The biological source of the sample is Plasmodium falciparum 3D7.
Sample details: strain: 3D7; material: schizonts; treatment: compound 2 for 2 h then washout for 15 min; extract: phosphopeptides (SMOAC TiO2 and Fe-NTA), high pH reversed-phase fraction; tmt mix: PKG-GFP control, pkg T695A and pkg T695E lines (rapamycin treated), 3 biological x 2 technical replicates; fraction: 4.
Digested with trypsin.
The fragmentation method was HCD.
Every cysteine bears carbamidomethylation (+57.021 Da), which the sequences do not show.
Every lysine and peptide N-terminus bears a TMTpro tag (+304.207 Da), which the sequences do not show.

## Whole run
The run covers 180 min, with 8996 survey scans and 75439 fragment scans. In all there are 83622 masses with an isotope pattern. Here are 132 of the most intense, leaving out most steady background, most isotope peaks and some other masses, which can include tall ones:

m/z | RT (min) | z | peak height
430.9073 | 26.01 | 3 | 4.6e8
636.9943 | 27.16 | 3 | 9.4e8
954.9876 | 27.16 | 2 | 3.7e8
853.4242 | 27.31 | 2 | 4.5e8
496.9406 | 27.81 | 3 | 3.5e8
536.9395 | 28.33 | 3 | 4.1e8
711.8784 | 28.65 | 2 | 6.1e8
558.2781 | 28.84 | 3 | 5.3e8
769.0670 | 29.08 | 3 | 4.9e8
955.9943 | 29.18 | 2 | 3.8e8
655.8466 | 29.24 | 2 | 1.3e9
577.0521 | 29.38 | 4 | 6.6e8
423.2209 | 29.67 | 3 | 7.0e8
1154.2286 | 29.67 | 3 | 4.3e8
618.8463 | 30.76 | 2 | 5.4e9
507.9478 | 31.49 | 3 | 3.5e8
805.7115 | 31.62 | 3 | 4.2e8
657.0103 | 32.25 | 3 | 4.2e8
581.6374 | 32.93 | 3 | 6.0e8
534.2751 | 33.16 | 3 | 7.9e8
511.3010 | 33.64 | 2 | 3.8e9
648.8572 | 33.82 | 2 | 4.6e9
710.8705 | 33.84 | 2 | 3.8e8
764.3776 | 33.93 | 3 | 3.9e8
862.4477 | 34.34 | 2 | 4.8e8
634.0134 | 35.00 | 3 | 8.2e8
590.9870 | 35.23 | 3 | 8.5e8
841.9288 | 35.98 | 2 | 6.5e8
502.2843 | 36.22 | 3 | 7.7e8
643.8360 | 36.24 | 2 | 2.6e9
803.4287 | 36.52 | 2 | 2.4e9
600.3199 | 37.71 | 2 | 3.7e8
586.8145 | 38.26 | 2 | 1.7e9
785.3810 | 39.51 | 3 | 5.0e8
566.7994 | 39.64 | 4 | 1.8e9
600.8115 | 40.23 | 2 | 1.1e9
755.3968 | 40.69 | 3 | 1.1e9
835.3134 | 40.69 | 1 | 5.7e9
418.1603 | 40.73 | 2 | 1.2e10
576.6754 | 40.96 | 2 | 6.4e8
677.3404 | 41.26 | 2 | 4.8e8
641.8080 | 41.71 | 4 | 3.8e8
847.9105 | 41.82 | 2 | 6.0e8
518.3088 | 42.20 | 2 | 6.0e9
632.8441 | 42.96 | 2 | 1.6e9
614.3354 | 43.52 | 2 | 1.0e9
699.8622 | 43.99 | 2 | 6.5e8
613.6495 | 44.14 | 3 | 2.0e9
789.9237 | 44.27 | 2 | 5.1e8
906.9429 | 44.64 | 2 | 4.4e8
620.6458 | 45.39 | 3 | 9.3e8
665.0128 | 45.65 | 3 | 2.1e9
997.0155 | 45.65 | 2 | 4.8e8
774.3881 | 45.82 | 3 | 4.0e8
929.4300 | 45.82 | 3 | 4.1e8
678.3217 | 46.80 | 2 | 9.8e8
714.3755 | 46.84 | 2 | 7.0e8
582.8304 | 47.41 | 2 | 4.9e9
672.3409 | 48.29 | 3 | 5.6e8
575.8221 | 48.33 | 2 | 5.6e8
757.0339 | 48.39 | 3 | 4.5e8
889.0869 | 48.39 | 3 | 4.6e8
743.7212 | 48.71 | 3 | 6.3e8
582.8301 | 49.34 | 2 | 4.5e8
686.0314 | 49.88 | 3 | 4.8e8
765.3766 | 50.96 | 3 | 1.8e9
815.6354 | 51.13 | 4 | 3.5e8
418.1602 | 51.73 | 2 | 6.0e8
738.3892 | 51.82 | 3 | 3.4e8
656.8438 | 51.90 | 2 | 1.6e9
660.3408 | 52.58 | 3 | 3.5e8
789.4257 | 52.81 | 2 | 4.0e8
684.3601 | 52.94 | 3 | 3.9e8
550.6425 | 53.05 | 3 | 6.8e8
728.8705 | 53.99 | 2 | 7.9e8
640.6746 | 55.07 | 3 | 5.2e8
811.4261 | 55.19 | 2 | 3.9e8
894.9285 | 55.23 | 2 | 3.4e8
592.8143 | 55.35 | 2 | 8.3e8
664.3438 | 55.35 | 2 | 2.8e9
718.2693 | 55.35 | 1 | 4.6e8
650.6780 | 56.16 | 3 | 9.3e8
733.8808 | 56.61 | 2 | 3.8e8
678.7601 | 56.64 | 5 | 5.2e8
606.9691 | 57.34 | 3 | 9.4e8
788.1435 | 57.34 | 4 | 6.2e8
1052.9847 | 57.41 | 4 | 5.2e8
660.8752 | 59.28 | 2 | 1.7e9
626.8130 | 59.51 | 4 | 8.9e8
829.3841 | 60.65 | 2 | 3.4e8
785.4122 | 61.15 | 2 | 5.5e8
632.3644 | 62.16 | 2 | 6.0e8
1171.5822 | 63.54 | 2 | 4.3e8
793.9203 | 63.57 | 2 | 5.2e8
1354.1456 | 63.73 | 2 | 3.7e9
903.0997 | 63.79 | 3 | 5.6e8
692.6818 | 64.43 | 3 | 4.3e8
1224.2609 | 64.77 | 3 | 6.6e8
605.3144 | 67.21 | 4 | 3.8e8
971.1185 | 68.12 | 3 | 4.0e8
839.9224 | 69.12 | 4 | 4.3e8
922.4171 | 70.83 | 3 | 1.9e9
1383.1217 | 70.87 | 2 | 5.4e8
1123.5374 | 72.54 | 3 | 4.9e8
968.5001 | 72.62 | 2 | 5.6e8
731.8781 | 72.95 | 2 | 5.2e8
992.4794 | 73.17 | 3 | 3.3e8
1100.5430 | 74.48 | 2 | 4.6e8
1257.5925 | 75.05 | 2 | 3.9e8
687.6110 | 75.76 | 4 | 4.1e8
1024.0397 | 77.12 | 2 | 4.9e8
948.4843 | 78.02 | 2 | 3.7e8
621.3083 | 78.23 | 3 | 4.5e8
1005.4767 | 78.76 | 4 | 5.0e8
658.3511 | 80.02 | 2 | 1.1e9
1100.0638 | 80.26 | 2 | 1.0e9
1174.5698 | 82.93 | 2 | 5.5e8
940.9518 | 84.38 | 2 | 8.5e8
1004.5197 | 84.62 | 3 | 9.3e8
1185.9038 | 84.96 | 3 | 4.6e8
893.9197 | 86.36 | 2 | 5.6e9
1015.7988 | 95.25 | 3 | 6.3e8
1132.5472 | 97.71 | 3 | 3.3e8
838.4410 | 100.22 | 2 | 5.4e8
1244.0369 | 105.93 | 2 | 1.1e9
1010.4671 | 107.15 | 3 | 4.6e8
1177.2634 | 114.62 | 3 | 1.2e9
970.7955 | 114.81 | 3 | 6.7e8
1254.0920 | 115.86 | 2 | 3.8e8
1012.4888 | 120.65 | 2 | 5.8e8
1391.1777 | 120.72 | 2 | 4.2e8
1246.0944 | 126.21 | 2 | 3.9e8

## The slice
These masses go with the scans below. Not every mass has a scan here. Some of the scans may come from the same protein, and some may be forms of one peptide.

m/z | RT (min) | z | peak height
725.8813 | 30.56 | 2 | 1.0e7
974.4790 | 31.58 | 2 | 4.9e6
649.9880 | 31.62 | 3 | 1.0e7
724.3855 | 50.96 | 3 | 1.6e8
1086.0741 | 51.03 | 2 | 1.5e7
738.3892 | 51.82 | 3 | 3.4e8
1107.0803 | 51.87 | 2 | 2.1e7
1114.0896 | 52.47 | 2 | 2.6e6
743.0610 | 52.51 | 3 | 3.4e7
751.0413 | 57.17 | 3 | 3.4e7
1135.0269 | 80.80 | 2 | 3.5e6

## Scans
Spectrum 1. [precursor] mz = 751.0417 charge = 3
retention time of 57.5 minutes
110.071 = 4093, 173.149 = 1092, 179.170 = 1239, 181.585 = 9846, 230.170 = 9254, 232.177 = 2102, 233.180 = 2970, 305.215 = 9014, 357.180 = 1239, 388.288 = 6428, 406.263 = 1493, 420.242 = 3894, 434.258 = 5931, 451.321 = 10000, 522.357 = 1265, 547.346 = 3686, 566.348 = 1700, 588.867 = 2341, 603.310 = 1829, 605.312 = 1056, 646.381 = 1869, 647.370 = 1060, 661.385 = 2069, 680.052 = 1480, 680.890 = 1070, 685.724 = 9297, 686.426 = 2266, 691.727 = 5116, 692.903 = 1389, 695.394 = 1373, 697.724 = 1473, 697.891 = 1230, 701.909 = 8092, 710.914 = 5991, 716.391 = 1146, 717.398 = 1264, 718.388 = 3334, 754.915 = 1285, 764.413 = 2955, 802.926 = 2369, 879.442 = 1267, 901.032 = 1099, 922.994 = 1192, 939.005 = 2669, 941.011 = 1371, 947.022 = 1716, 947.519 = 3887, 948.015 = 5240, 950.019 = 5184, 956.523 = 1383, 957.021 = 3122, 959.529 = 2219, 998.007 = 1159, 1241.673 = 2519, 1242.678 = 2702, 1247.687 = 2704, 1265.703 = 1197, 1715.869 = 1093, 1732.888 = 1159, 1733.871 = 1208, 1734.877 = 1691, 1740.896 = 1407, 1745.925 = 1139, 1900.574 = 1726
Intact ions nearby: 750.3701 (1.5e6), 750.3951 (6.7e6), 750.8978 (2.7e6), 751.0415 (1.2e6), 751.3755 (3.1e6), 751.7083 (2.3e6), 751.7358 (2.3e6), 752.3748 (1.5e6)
Interpreted peaks:
  451.321 y1 +K
  566.348 y2 +D
  695.394 y3 +E
  434.258 b1 +E
  547.346 b2 +I
  661.385 b3 +N
  764.413 y4-H3PO4
  879.442 y5-H3PO4
  588.867 b5-H3PO4²⁺
  646.381 b6-H3PO4²⁺
  406.263 a1
  718.388 p-H3PO4³⁺
  305.215 whole tag
First choice: EINKT[+79.9663]DS[+79.9663]EDK
How sure: very high
Protein: FPL domain-containing protein (PF3D7_0619000.2, A0A143ZX45)

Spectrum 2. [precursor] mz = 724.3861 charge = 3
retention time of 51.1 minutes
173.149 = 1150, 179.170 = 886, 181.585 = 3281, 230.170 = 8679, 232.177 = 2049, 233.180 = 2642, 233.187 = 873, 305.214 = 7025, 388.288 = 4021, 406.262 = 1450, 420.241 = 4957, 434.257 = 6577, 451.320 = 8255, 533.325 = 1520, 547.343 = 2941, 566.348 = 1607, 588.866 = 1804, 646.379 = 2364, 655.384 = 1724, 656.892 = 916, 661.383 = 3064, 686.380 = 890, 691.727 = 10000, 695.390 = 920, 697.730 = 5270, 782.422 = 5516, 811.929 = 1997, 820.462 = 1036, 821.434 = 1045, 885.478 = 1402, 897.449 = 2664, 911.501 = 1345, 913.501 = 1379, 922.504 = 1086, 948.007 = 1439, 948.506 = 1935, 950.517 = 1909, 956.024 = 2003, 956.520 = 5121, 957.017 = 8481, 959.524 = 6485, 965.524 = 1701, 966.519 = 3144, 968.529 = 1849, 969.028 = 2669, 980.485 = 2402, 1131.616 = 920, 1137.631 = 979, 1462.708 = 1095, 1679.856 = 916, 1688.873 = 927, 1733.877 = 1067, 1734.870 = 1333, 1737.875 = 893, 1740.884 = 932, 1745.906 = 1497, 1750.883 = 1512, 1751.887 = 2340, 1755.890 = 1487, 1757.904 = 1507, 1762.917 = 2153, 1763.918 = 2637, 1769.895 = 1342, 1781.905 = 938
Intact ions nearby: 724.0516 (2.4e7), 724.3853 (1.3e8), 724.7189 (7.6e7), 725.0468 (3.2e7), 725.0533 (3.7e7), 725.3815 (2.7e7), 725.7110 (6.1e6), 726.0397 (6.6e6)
Against scan 1, the neutral mass is about 79.97 Da lighter. Recurring here: that scan's b1, b2, b3, y1, y2 and y3.
Interpreted peaks:
  451.320 y1 +K
  566.348 y2 +D
  695.390 y3 +E
  782.422 y4 +S
  897.449 y5 +D
  434.257 b1 +E
  547.343 b2 +I
  661.383 b3 +N
  980.485 y6-H3PO4
  820.462 y9-H3PO4²⁺
  588.866 b5-H3PO4²⁺
  646.379 b6-H3PO4²⁺
  811.929 b9-H3PO4²⁺
  406.262 a1
  691.727 p-H3PO4³⁺
  305.214 whole tag
First choice: EINKT[+79.9663]DSEDK
How sure: very high
Protein: FPL domain-containing protein (PF3D7_0619000.2, A0A143ZX45)

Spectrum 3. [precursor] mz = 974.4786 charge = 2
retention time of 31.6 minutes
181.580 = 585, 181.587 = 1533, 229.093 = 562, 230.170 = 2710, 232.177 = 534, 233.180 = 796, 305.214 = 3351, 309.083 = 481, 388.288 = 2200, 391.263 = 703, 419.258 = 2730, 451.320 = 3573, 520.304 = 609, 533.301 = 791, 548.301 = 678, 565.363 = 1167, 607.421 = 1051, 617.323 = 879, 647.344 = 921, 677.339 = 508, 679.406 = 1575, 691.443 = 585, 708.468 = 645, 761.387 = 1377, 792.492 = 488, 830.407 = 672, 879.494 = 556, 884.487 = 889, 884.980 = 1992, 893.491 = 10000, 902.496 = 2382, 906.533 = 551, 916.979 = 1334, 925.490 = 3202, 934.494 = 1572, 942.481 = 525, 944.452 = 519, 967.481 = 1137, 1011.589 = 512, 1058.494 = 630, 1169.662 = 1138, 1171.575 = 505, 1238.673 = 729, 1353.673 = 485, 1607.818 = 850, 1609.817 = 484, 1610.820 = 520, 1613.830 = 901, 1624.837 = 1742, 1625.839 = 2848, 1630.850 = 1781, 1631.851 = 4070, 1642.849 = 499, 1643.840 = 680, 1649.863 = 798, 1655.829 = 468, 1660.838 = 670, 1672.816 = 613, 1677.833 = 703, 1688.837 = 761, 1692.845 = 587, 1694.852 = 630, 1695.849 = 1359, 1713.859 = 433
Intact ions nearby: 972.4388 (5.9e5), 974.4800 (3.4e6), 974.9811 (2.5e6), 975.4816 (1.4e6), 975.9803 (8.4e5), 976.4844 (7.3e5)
Interpreted peaks:
  451.320 y1 +K
  565.363 y2 +N
  679.406 y3 +N
  792.492 y4 +I
  906.533 y5 +N
  419.258 b1 +N
  533.301 b2 +N
  647.344 b3 +N
  761.387 b4 +N
  830.407 b5-H3PO4
  944.452 b6-H3PO4
  1058.494 b7-H3PO4
  1171.575 b8-H3PO4
  391.263 a1
  925.490 p-H3PO4²⁺
  305.214 whole tag
First choice: NNNNS[+79.9663]NNINNK
How sure: very high
Protein: Serine/threonine protein kinase, putative (PF3D7_0214600, O96226)

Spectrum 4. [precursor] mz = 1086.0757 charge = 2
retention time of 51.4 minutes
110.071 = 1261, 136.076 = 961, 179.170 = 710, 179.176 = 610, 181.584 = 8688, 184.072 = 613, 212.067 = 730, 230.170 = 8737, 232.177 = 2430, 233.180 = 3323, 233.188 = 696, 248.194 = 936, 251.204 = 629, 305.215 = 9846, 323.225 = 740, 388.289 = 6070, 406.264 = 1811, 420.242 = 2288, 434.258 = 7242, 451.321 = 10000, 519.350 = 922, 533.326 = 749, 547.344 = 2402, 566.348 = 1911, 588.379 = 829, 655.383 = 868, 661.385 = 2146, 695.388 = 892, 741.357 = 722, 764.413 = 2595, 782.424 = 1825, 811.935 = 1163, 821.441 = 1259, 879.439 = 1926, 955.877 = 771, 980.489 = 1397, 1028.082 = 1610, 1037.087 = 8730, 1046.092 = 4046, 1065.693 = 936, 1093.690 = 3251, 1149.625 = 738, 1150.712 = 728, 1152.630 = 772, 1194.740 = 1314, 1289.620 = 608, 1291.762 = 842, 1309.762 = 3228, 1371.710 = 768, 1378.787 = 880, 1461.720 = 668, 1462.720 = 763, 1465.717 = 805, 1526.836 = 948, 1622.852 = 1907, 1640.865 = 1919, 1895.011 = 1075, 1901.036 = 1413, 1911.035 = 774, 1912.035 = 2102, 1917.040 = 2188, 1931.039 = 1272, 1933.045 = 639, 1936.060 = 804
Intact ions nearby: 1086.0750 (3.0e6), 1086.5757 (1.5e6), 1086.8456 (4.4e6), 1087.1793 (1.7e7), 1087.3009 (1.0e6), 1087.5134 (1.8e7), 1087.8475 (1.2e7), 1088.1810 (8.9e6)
The same neutral mass as scan 2, at another charge and at about the same time. A modification may sit on another residue here, which would move the fragments between the two sites. Recurring here: that scan's b1, b2, b3, y1, y2 and y3.
Interpreted peaks:
  451.321 y1 +K
  566.348 y2 +D
  695.388 y3 +E
  434.258 b1 +E
  547.344 b2 +I
  661.385 b3 +N
  1093.690 b4 +K
  1194.740 b5 +T
  1309.762 b6 +D
  655.383 b6²⁺
  764.413 y4-H3PO4
  879.439 y5-H3PO4
  980.489 y6-H3PO4
  1526.836 y8-H3PO4
  1291.762 b6-H2O
  1378.787 b7-H3PO4
  1622.852 b9-H3PO4
  811.935 b9-H3PO4²⁺
  406.264 a1
  519.350 a2
  1065.693 a4
  1037.087 p-H3PO4²⁺
  305.215 whole tag
First choice: EINKTDS[+79.9663]EDK
How sure: very high
Protein: FPL domain-containing protein (PF3D7_0619000.2, A0A143ZX45)

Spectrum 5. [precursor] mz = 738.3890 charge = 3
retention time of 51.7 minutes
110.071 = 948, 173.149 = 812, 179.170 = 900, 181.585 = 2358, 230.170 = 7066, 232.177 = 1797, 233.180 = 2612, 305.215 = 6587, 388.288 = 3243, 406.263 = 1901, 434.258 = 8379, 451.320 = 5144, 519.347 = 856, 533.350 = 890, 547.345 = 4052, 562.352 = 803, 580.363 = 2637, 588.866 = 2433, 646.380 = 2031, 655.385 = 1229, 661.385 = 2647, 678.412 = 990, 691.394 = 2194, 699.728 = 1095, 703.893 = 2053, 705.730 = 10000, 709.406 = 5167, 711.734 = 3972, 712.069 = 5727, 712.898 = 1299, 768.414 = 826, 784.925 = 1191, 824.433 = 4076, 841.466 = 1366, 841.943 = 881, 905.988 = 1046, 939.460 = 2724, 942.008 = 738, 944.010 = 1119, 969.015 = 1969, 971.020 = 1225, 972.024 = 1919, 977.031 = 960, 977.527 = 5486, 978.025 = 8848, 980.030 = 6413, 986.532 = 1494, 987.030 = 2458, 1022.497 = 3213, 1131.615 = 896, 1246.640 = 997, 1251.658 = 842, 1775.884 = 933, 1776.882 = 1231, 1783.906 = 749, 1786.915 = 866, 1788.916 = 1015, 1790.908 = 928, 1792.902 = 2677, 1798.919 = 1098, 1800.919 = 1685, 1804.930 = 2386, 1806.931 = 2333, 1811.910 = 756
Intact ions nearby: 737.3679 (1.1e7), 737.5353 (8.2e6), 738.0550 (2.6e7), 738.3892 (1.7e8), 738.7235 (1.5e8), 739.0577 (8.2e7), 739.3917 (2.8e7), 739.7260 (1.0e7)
Interpreted peaks:
  451.320 y1 +K
  580.363 y2 +E
  709.406 y3 +E
  824.433 y4 +D
  939.460 y5 +D
  434.258 b1 +E
  547.345 b2 +I
  661.385 b3 +N
  562.352 y2-H2O
  691.394 y3-H2O
  1022.497 y6-H3PO4
  784.925 y8-H3PO4²⁺
  841.466 y9-H3PO4²⁺
  588.866 b5-H3PO4²⁺
  646.380 b6-H3PO4²⁺
  703.893 b7-H3PO4²⁺
  768.414 b8-H3PO4²⁺
  406.263 a1
  519.347 a2
  705.730 p-H3PO4³⁺
  305.215 whole tag
First choice: EINKT[+79.9663]DDEEK
How sure: very high
Protein: FPL domain-containing protein (PF3D7_0619000.2, A0A143ZX45)

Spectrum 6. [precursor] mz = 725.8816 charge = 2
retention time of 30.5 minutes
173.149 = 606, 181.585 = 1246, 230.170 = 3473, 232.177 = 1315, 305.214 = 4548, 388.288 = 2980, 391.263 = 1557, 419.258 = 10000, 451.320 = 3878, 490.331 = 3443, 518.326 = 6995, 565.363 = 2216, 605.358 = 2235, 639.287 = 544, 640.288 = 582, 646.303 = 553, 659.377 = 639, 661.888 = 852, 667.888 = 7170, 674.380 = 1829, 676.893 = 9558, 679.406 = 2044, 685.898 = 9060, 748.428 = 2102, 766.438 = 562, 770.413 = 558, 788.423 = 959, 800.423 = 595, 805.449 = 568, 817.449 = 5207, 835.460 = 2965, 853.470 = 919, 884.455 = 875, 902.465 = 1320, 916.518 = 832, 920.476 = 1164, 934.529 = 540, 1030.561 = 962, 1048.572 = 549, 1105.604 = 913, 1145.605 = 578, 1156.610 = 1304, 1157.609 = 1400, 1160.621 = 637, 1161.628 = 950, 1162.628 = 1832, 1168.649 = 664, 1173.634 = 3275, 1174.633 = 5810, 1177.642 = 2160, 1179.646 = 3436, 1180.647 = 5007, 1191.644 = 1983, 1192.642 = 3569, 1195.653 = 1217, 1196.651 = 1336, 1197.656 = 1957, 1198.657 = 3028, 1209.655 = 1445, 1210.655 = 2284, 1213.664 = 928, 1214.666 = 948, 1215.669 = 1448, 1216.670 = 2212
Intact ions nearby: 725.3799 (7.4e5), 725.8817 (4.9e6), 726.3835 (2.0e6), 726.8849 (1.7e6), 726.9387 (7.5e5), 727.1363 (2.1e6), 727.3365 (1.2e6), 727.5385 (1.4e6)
Interpreted peaks:
  451.320 y1 +K
  565.363 y2 +N
  679.406 y3 +N
  419.258 b1 +N
  518.326 b2 +V
  605.358 b3 +S
  748.428 y4-H3PO4
  835.460 y5-H3PO4
  934.529 y6-H3PO4
  674.380 b4-H3PO4
  788.423 b5-H3PO4
  902.465 b6-H3PO4
  391.263 a1
  490.331 a2
  676.893 p-H3PO4²⁺
  305.214 whole tag
First choice: NVSS[+79.9663]NNK
How sure: high
Protein: Rab3 GTPase-activating protein non-catalytic subunit, putative (PF3D7_1016200, Q8IJN4)

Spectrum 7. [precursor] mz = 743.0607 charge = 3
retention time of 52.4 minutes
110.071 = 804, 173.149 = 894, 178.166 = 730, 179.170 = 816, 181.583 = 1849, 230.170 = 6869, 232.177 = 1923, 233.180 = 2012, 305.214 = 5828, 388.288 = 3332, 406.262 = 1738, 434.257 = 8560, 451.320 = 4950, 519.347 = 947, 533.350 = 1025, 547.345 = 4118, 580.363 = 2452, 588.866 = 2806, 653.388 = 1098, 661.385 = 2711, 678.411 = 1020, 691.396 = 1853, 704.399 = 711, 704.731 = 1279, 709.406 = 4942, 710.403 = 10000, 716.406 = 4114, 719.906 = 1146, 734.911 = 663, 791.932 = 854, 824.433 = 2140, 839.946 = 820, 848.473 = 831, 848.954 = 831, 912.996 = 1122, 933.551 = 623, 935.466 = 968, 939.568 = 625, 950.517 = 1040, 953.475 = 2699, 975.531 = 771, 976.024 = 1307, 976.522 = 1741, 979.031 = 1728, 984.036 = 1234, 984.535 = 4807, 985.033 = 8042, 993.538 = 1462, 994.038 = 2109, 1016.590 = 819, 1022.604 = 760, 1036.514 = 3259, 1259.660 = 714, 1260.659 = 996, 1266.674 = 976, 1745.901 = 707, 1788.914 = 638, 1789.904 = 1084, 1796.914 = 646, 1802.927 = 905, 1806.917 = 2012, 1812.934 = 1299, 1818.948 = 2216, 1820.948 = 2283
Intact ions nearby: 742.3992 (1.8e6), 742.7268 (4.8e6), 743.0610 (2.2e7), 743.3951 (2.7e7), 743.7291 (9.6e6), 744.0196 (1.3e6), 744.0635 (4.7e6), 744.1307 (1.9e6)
Interpreted peaks:
  451.320 y1 +K
  580.363 y2 +E
  709.406 y3 +E
  824.433 y4 +D
  953.475 y5 +E
  434.257 b1 +E
  547.345 b2 +I
  661.385 b3 +N
  691.396 y3-H2O
  935.466 y5-H2O
  1036.514 y6-H3PO4
  734.911 y7-H3PO4²⁺
  791.932 y8-H3PO4²⁺
  848.473 y9-H3PO4²⁺
  588.866 b5-H3PO4²⁺
  653.388 b6-H3PO4²⁺
  839.946 b9-H3PO4²⁺
  406.262 a1
  519.347 a2
  710.403 p-H3PO4³⁺
  305.214 whole tag
First choice: EINKT[+79.9663]EDEEK
How sure: very high
Protein: FPL domain-containing protein (PF3D7_0619000.2, A0A143ZX45)

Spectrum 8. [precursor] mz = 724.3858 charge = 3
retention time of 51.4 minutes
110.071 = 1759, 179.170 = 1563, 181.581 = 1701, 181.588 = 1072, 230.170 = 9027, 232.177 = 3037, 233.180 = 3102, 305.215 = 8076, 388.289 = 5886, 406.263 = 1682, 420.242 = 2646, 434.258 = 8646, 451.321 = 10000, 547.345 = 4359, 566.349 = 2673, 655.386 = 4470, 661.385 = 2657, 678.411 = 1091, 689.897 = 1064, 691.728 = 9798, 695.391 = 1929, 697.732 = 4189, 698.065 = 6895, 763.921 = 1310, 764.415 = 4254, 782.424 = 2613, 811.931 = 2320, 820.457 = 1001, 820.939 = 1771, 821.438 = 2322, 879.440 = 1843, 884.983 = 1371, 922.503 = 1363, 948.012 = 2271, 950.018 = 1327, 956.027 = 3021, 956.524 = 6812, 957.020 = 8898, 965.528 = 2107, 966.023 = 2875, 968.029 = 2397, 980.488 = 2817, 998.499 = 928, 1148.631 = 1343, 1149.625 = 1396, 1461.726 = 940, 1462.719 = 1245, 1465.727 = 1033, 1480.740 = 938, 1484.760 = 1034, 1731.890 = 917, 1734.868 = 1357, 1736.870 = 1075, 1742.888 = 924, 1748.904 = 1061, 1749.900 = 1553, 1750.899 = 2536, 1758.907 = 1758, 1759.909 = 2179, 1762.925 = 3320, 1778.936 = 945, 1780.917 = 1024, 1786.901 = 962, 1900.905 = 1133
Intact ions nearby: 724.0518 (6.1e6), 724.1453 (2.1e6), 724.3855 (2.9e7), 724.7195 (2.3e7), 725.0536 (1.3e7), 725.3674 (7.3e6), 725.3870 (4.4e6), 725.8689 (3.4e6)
Same precursor as scan 2 and at about the same time. A modification may sit on another residue here, which would move the fragments between the two sites. Shared peaks include that scan's b1, b2, b3, y1, y2 and y3.
Interpreted peaks:
  451.321 y1 +K
  566.349 y2 +D
  695.391 y3 +E
  434.258 b1 +E
  547.345 b2 +I
  661.385 b3 +N
  655.386 b6²⁺ +KTD
  764.415 y4-H3PO4
  879.440 y5-H3PO4
  980.488 y6-H3PO4
  763.921 y8-H3PO4²⁺
  820.457 y9-H3PO4²⁺
  689.897 b7-H3PO4²⁺
  811.931 b9-H3PO4²⁺
  406.263 a1
  691.728 p-H3PO4³⁺
  305.215 whole tag
First choice: EINKTDS[+79.9663]EDK
How sure: high
Protein: FPL domain-containing protein (PF3D7_0619000.2, A0A143ZX45)

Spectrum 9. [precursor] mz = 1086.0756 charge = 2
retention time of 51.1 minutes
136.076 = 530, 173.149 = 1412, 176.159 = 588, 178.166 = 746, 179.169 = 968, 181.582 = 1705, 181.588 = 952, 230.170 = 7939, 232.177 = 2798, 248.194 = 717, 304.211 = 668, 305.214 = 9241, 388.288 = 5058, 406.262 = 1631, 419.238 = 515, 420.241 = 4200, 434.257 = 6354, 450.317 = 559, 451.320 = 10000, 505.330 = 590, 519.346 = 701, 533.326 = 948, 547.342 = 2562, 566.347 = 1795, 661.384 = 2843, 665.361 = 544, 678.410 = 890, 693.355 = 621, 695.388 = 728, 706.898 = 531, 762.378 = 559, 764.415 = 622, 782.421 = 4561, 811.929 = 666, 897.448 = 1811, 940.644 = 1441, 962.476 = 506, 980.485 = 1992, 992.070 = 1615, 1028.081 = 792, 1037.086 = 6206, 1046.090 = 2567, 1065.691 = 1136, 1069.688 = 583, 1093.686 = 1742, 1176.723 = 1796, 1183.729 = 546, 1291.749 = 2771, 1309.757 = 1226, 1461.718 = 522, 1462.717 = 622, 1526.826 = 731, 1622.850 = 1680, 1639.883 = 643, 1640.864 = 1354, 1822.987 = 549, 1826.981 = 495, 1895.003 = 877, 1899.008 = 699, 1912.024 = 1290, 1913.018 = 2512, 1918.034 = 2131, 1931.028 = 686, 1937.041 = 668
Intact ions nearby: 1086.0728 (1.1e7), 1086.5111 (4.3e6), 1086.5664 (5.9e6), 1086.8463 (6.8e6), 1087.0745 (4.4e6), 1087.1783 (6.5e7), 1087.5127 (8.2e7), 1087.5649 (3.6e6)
The same neutral mass as scan 2, in a different charge state and at about the same time. Recurring here: scan 2's b1, b2, b3, y1, y2, y3, y4 and y5.
Interpreted peaks:
  451.320 y1 +K
  566.347 y2 +D
  695.388 y3 +E
  782.421 y4 +S
  897.448 y5 +D
  434.257 b1 +E
  547.342 b2 +I
  661.384 b3 +N
  1093.686 b4 +K
  764.415 y4-H2O
  980.485 y6-H3PO4
  706.898 y7-H3PO4²⁺
  1526.826 y8-H3PO4
  1176.723 b5-H3PO4
  1291.749 b6-H3PO4
  1622.850 b9-H3PO4
  811.929 b9-H3PO4²⁺
  406.262 a1
  519.346 a2
  1065.691 a4
  1037.086 p-H3PO4²⁺
  305.214 whole tag
First choice: EINKT[+79.9663]DSEDK
How sure: very high
Protein: FPL domain-containing protein (PF3D7_0619000.2, A0A143ZX45)

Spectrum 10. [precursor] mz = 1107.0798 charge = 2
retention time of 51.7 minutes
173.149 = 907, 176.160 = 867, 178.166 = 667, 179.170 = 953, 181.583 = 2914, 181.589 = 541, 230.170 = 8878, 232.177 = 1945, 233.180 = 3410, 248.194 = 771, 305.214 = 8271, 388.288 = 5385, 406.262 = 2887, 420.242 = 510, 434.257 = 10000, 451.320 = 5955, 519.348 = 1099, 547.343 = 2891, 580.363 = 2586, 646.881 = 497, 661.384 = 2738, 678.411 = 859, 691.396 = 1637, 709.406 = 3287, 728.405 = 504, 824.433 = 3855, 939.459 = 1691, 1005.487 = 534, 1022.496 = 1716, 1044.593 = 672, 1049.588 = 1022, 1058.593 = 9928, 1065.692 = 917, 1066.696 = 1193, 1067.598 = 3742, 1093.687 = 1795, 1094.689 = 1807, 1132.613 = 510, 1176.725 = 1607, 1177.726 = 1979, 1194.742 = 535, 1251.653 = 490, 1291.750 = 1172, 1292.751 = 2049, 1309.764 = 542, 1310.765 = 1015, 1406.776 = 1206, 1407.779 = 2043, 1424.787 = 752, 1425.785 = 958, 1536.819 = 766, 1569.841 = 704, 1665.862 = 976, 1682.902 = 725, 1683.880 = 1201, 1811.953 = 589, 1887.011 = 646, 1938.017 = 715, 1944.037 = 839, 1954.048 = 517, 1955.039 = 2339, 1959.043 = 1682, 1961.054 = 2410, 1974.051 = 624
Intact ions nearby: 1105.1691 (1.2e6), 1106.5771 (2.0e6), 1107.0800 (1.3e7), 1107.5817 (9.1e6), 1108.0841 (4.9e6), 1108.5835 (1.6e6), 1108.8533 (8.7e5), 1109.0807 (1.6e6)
The same neutral mass as scan 5, at another charge and at about the same time. The peaks in common include scan 5's b1, b2, b3, y1, y2, y3, y4 and y5.
Interpreted peaks:
  451.320 y1 +K
  580.363 y2 +E
  709.406 y3 +E
  824.433 y4 +D
  939.459 y5 +D
  434.257 b1 +E
  547.343 b2 +I
  661.384 b3 +N
  1093.687 b4 +K
  691.396 y3-H2O
  1022.496 y6-H3PO4
  1176.725 b5-H3PO4
  1291.750 b6-H3PO4
  1406.776 b7-H3PO4
  406.262 a1
  519.348 a2
  1065.692 a4
  305.214 whole tag
  1066.696 a4 iso1
  1094.689 b4 iso1
  1177.726 b5-H3PO4 iso1
  1407.779 b7-H3PO4 iso1
First choice: EINKT[+79.9663]DDEEK
How sure: very high
Protein: FPL domain-containing protein (PF3D7_0619000.2, A0A143ZX45)

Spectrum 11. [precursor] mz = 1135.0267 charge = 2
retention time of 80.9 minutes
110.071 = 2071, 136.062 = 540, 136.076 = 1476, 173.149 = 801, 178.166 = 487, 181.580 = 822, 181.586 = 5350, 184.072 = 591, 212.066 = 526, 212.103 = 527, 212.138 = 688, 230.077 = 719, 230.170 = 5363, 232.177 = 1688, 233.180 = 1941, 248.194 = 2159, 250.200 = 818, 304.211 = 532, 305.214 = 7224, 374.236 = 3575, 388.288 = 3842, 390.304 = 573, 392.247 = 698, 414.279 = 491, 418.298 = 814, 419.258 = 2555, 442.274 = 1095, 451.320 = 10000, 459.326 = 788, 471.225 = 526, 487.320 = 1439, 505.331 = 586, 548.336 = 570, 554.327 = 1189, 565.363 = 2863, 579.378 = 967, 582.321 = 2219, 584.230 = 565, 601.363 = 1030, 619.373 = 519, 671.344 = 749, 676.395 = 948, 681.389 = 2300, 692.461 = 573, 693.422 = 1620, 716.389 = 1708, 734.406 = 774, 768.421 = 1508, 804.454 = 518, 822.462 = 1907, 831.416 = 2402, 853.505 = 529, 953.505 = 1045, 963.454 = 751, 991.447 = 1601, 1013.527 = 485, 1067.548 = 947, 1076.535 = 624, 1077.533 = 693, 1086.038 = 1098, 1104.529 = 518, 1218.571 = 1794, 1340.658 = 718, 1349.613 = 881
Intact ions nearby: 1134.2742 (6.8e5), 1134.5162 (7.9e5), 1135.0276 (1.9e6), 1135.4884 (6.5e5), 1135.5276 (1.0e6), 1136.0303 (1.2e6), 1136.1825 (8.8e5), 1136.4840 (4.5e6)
Interpreted peaks:
  451.320 y1 +K
  565.363 y2 +N
  693.422 y3 +Q
  822.462 y4 +E
  953.505 y5 +M
  1067.548 y6 +N
  1340.658 y8 +CL
  548.336 y2-NH3
  676.395 y3-NH3
  804.454 y4-H2O
  487.320 b2-H3PO4
  601.363 b3-H3PO4
  716.389 b4-H3PO4
  831.416 b5-H3PO4
  991.447 b6-H3PO4
  1104.529 b7-H3PO4
  1218.571 b8-H3PO4
  1349.613 b9-H3PO4
  671.344 a3
  1086.038 p-H3PO4²⁺
  305.214 whole tag
First choice: S[+79.9663]LNDDCLNMEQNK
How sure: very high
Protein: Uncharacterized protein (PF3D7_1019700, Q8IJK5)

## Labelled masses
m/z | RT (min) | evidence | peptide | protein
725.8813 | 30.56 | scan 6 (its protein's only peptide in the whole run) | NVSS[+79.9663]NNK | Rab3 GTPase-activating protein non-catalytic subunit, putative (Q8IJN4) (rests on one peptide)
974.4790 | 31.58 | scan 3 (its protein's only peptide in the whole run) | NNNNS[+79.9663]NNINNK | Serine/threonine protein kinase, putative (O96226) (rests on one peptide)
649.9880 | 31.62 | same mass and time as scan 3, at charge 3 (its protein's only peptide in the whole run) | NNNNS[+79.9663]NNINNK | Serine/threonine protein kinase, putative (O96226) (rests on one peptide)
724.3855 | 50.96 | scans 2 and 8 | EINKT[+79.9663]DSEDK | FPL domain-containing protein (A0A143ZX45)
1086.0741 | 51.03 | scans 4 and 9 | EINKTDS[+79.9663]EDK | FPL domain-containing protein (A0A143ZX45)
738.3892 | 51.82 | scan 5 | EINKT[+79.9663]DDEEK | FPL domain-containing protein (A0A143ZX45)
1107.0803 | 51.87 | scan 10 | EINKT[+79.9663]DDEEK | FPL domain-containing protein (A0A143ZX45)
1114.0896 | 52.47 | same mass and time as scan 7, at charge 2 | EINKT[+79.9663]EDEEK | FPL domain-containing protein (A0A143ZX45)
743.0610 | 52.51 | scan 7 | EINKT[+79.9663]EDEEK | FPL domain-containing protein (A0A143ZX45)
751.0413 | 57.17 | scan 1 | EINKT[+79.9663]DS[+79.9663]EDK | FPL domain-containing protein (A0A143ZX45)
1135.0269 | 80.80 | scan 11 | S[+79.9663]LNDDCLNMEQNK | Uncharacterized protein (Q8IJK5)

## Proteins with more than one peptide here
- Scans 1, 2, 4, 5, 7, 8, 9 and 10: 3 peptides of FPL domain-containing protein (PF3D7_0619000.2, A0A143ZX45). These scans cover residues 1115-1124 and 1145-1164 of its 1797 residues.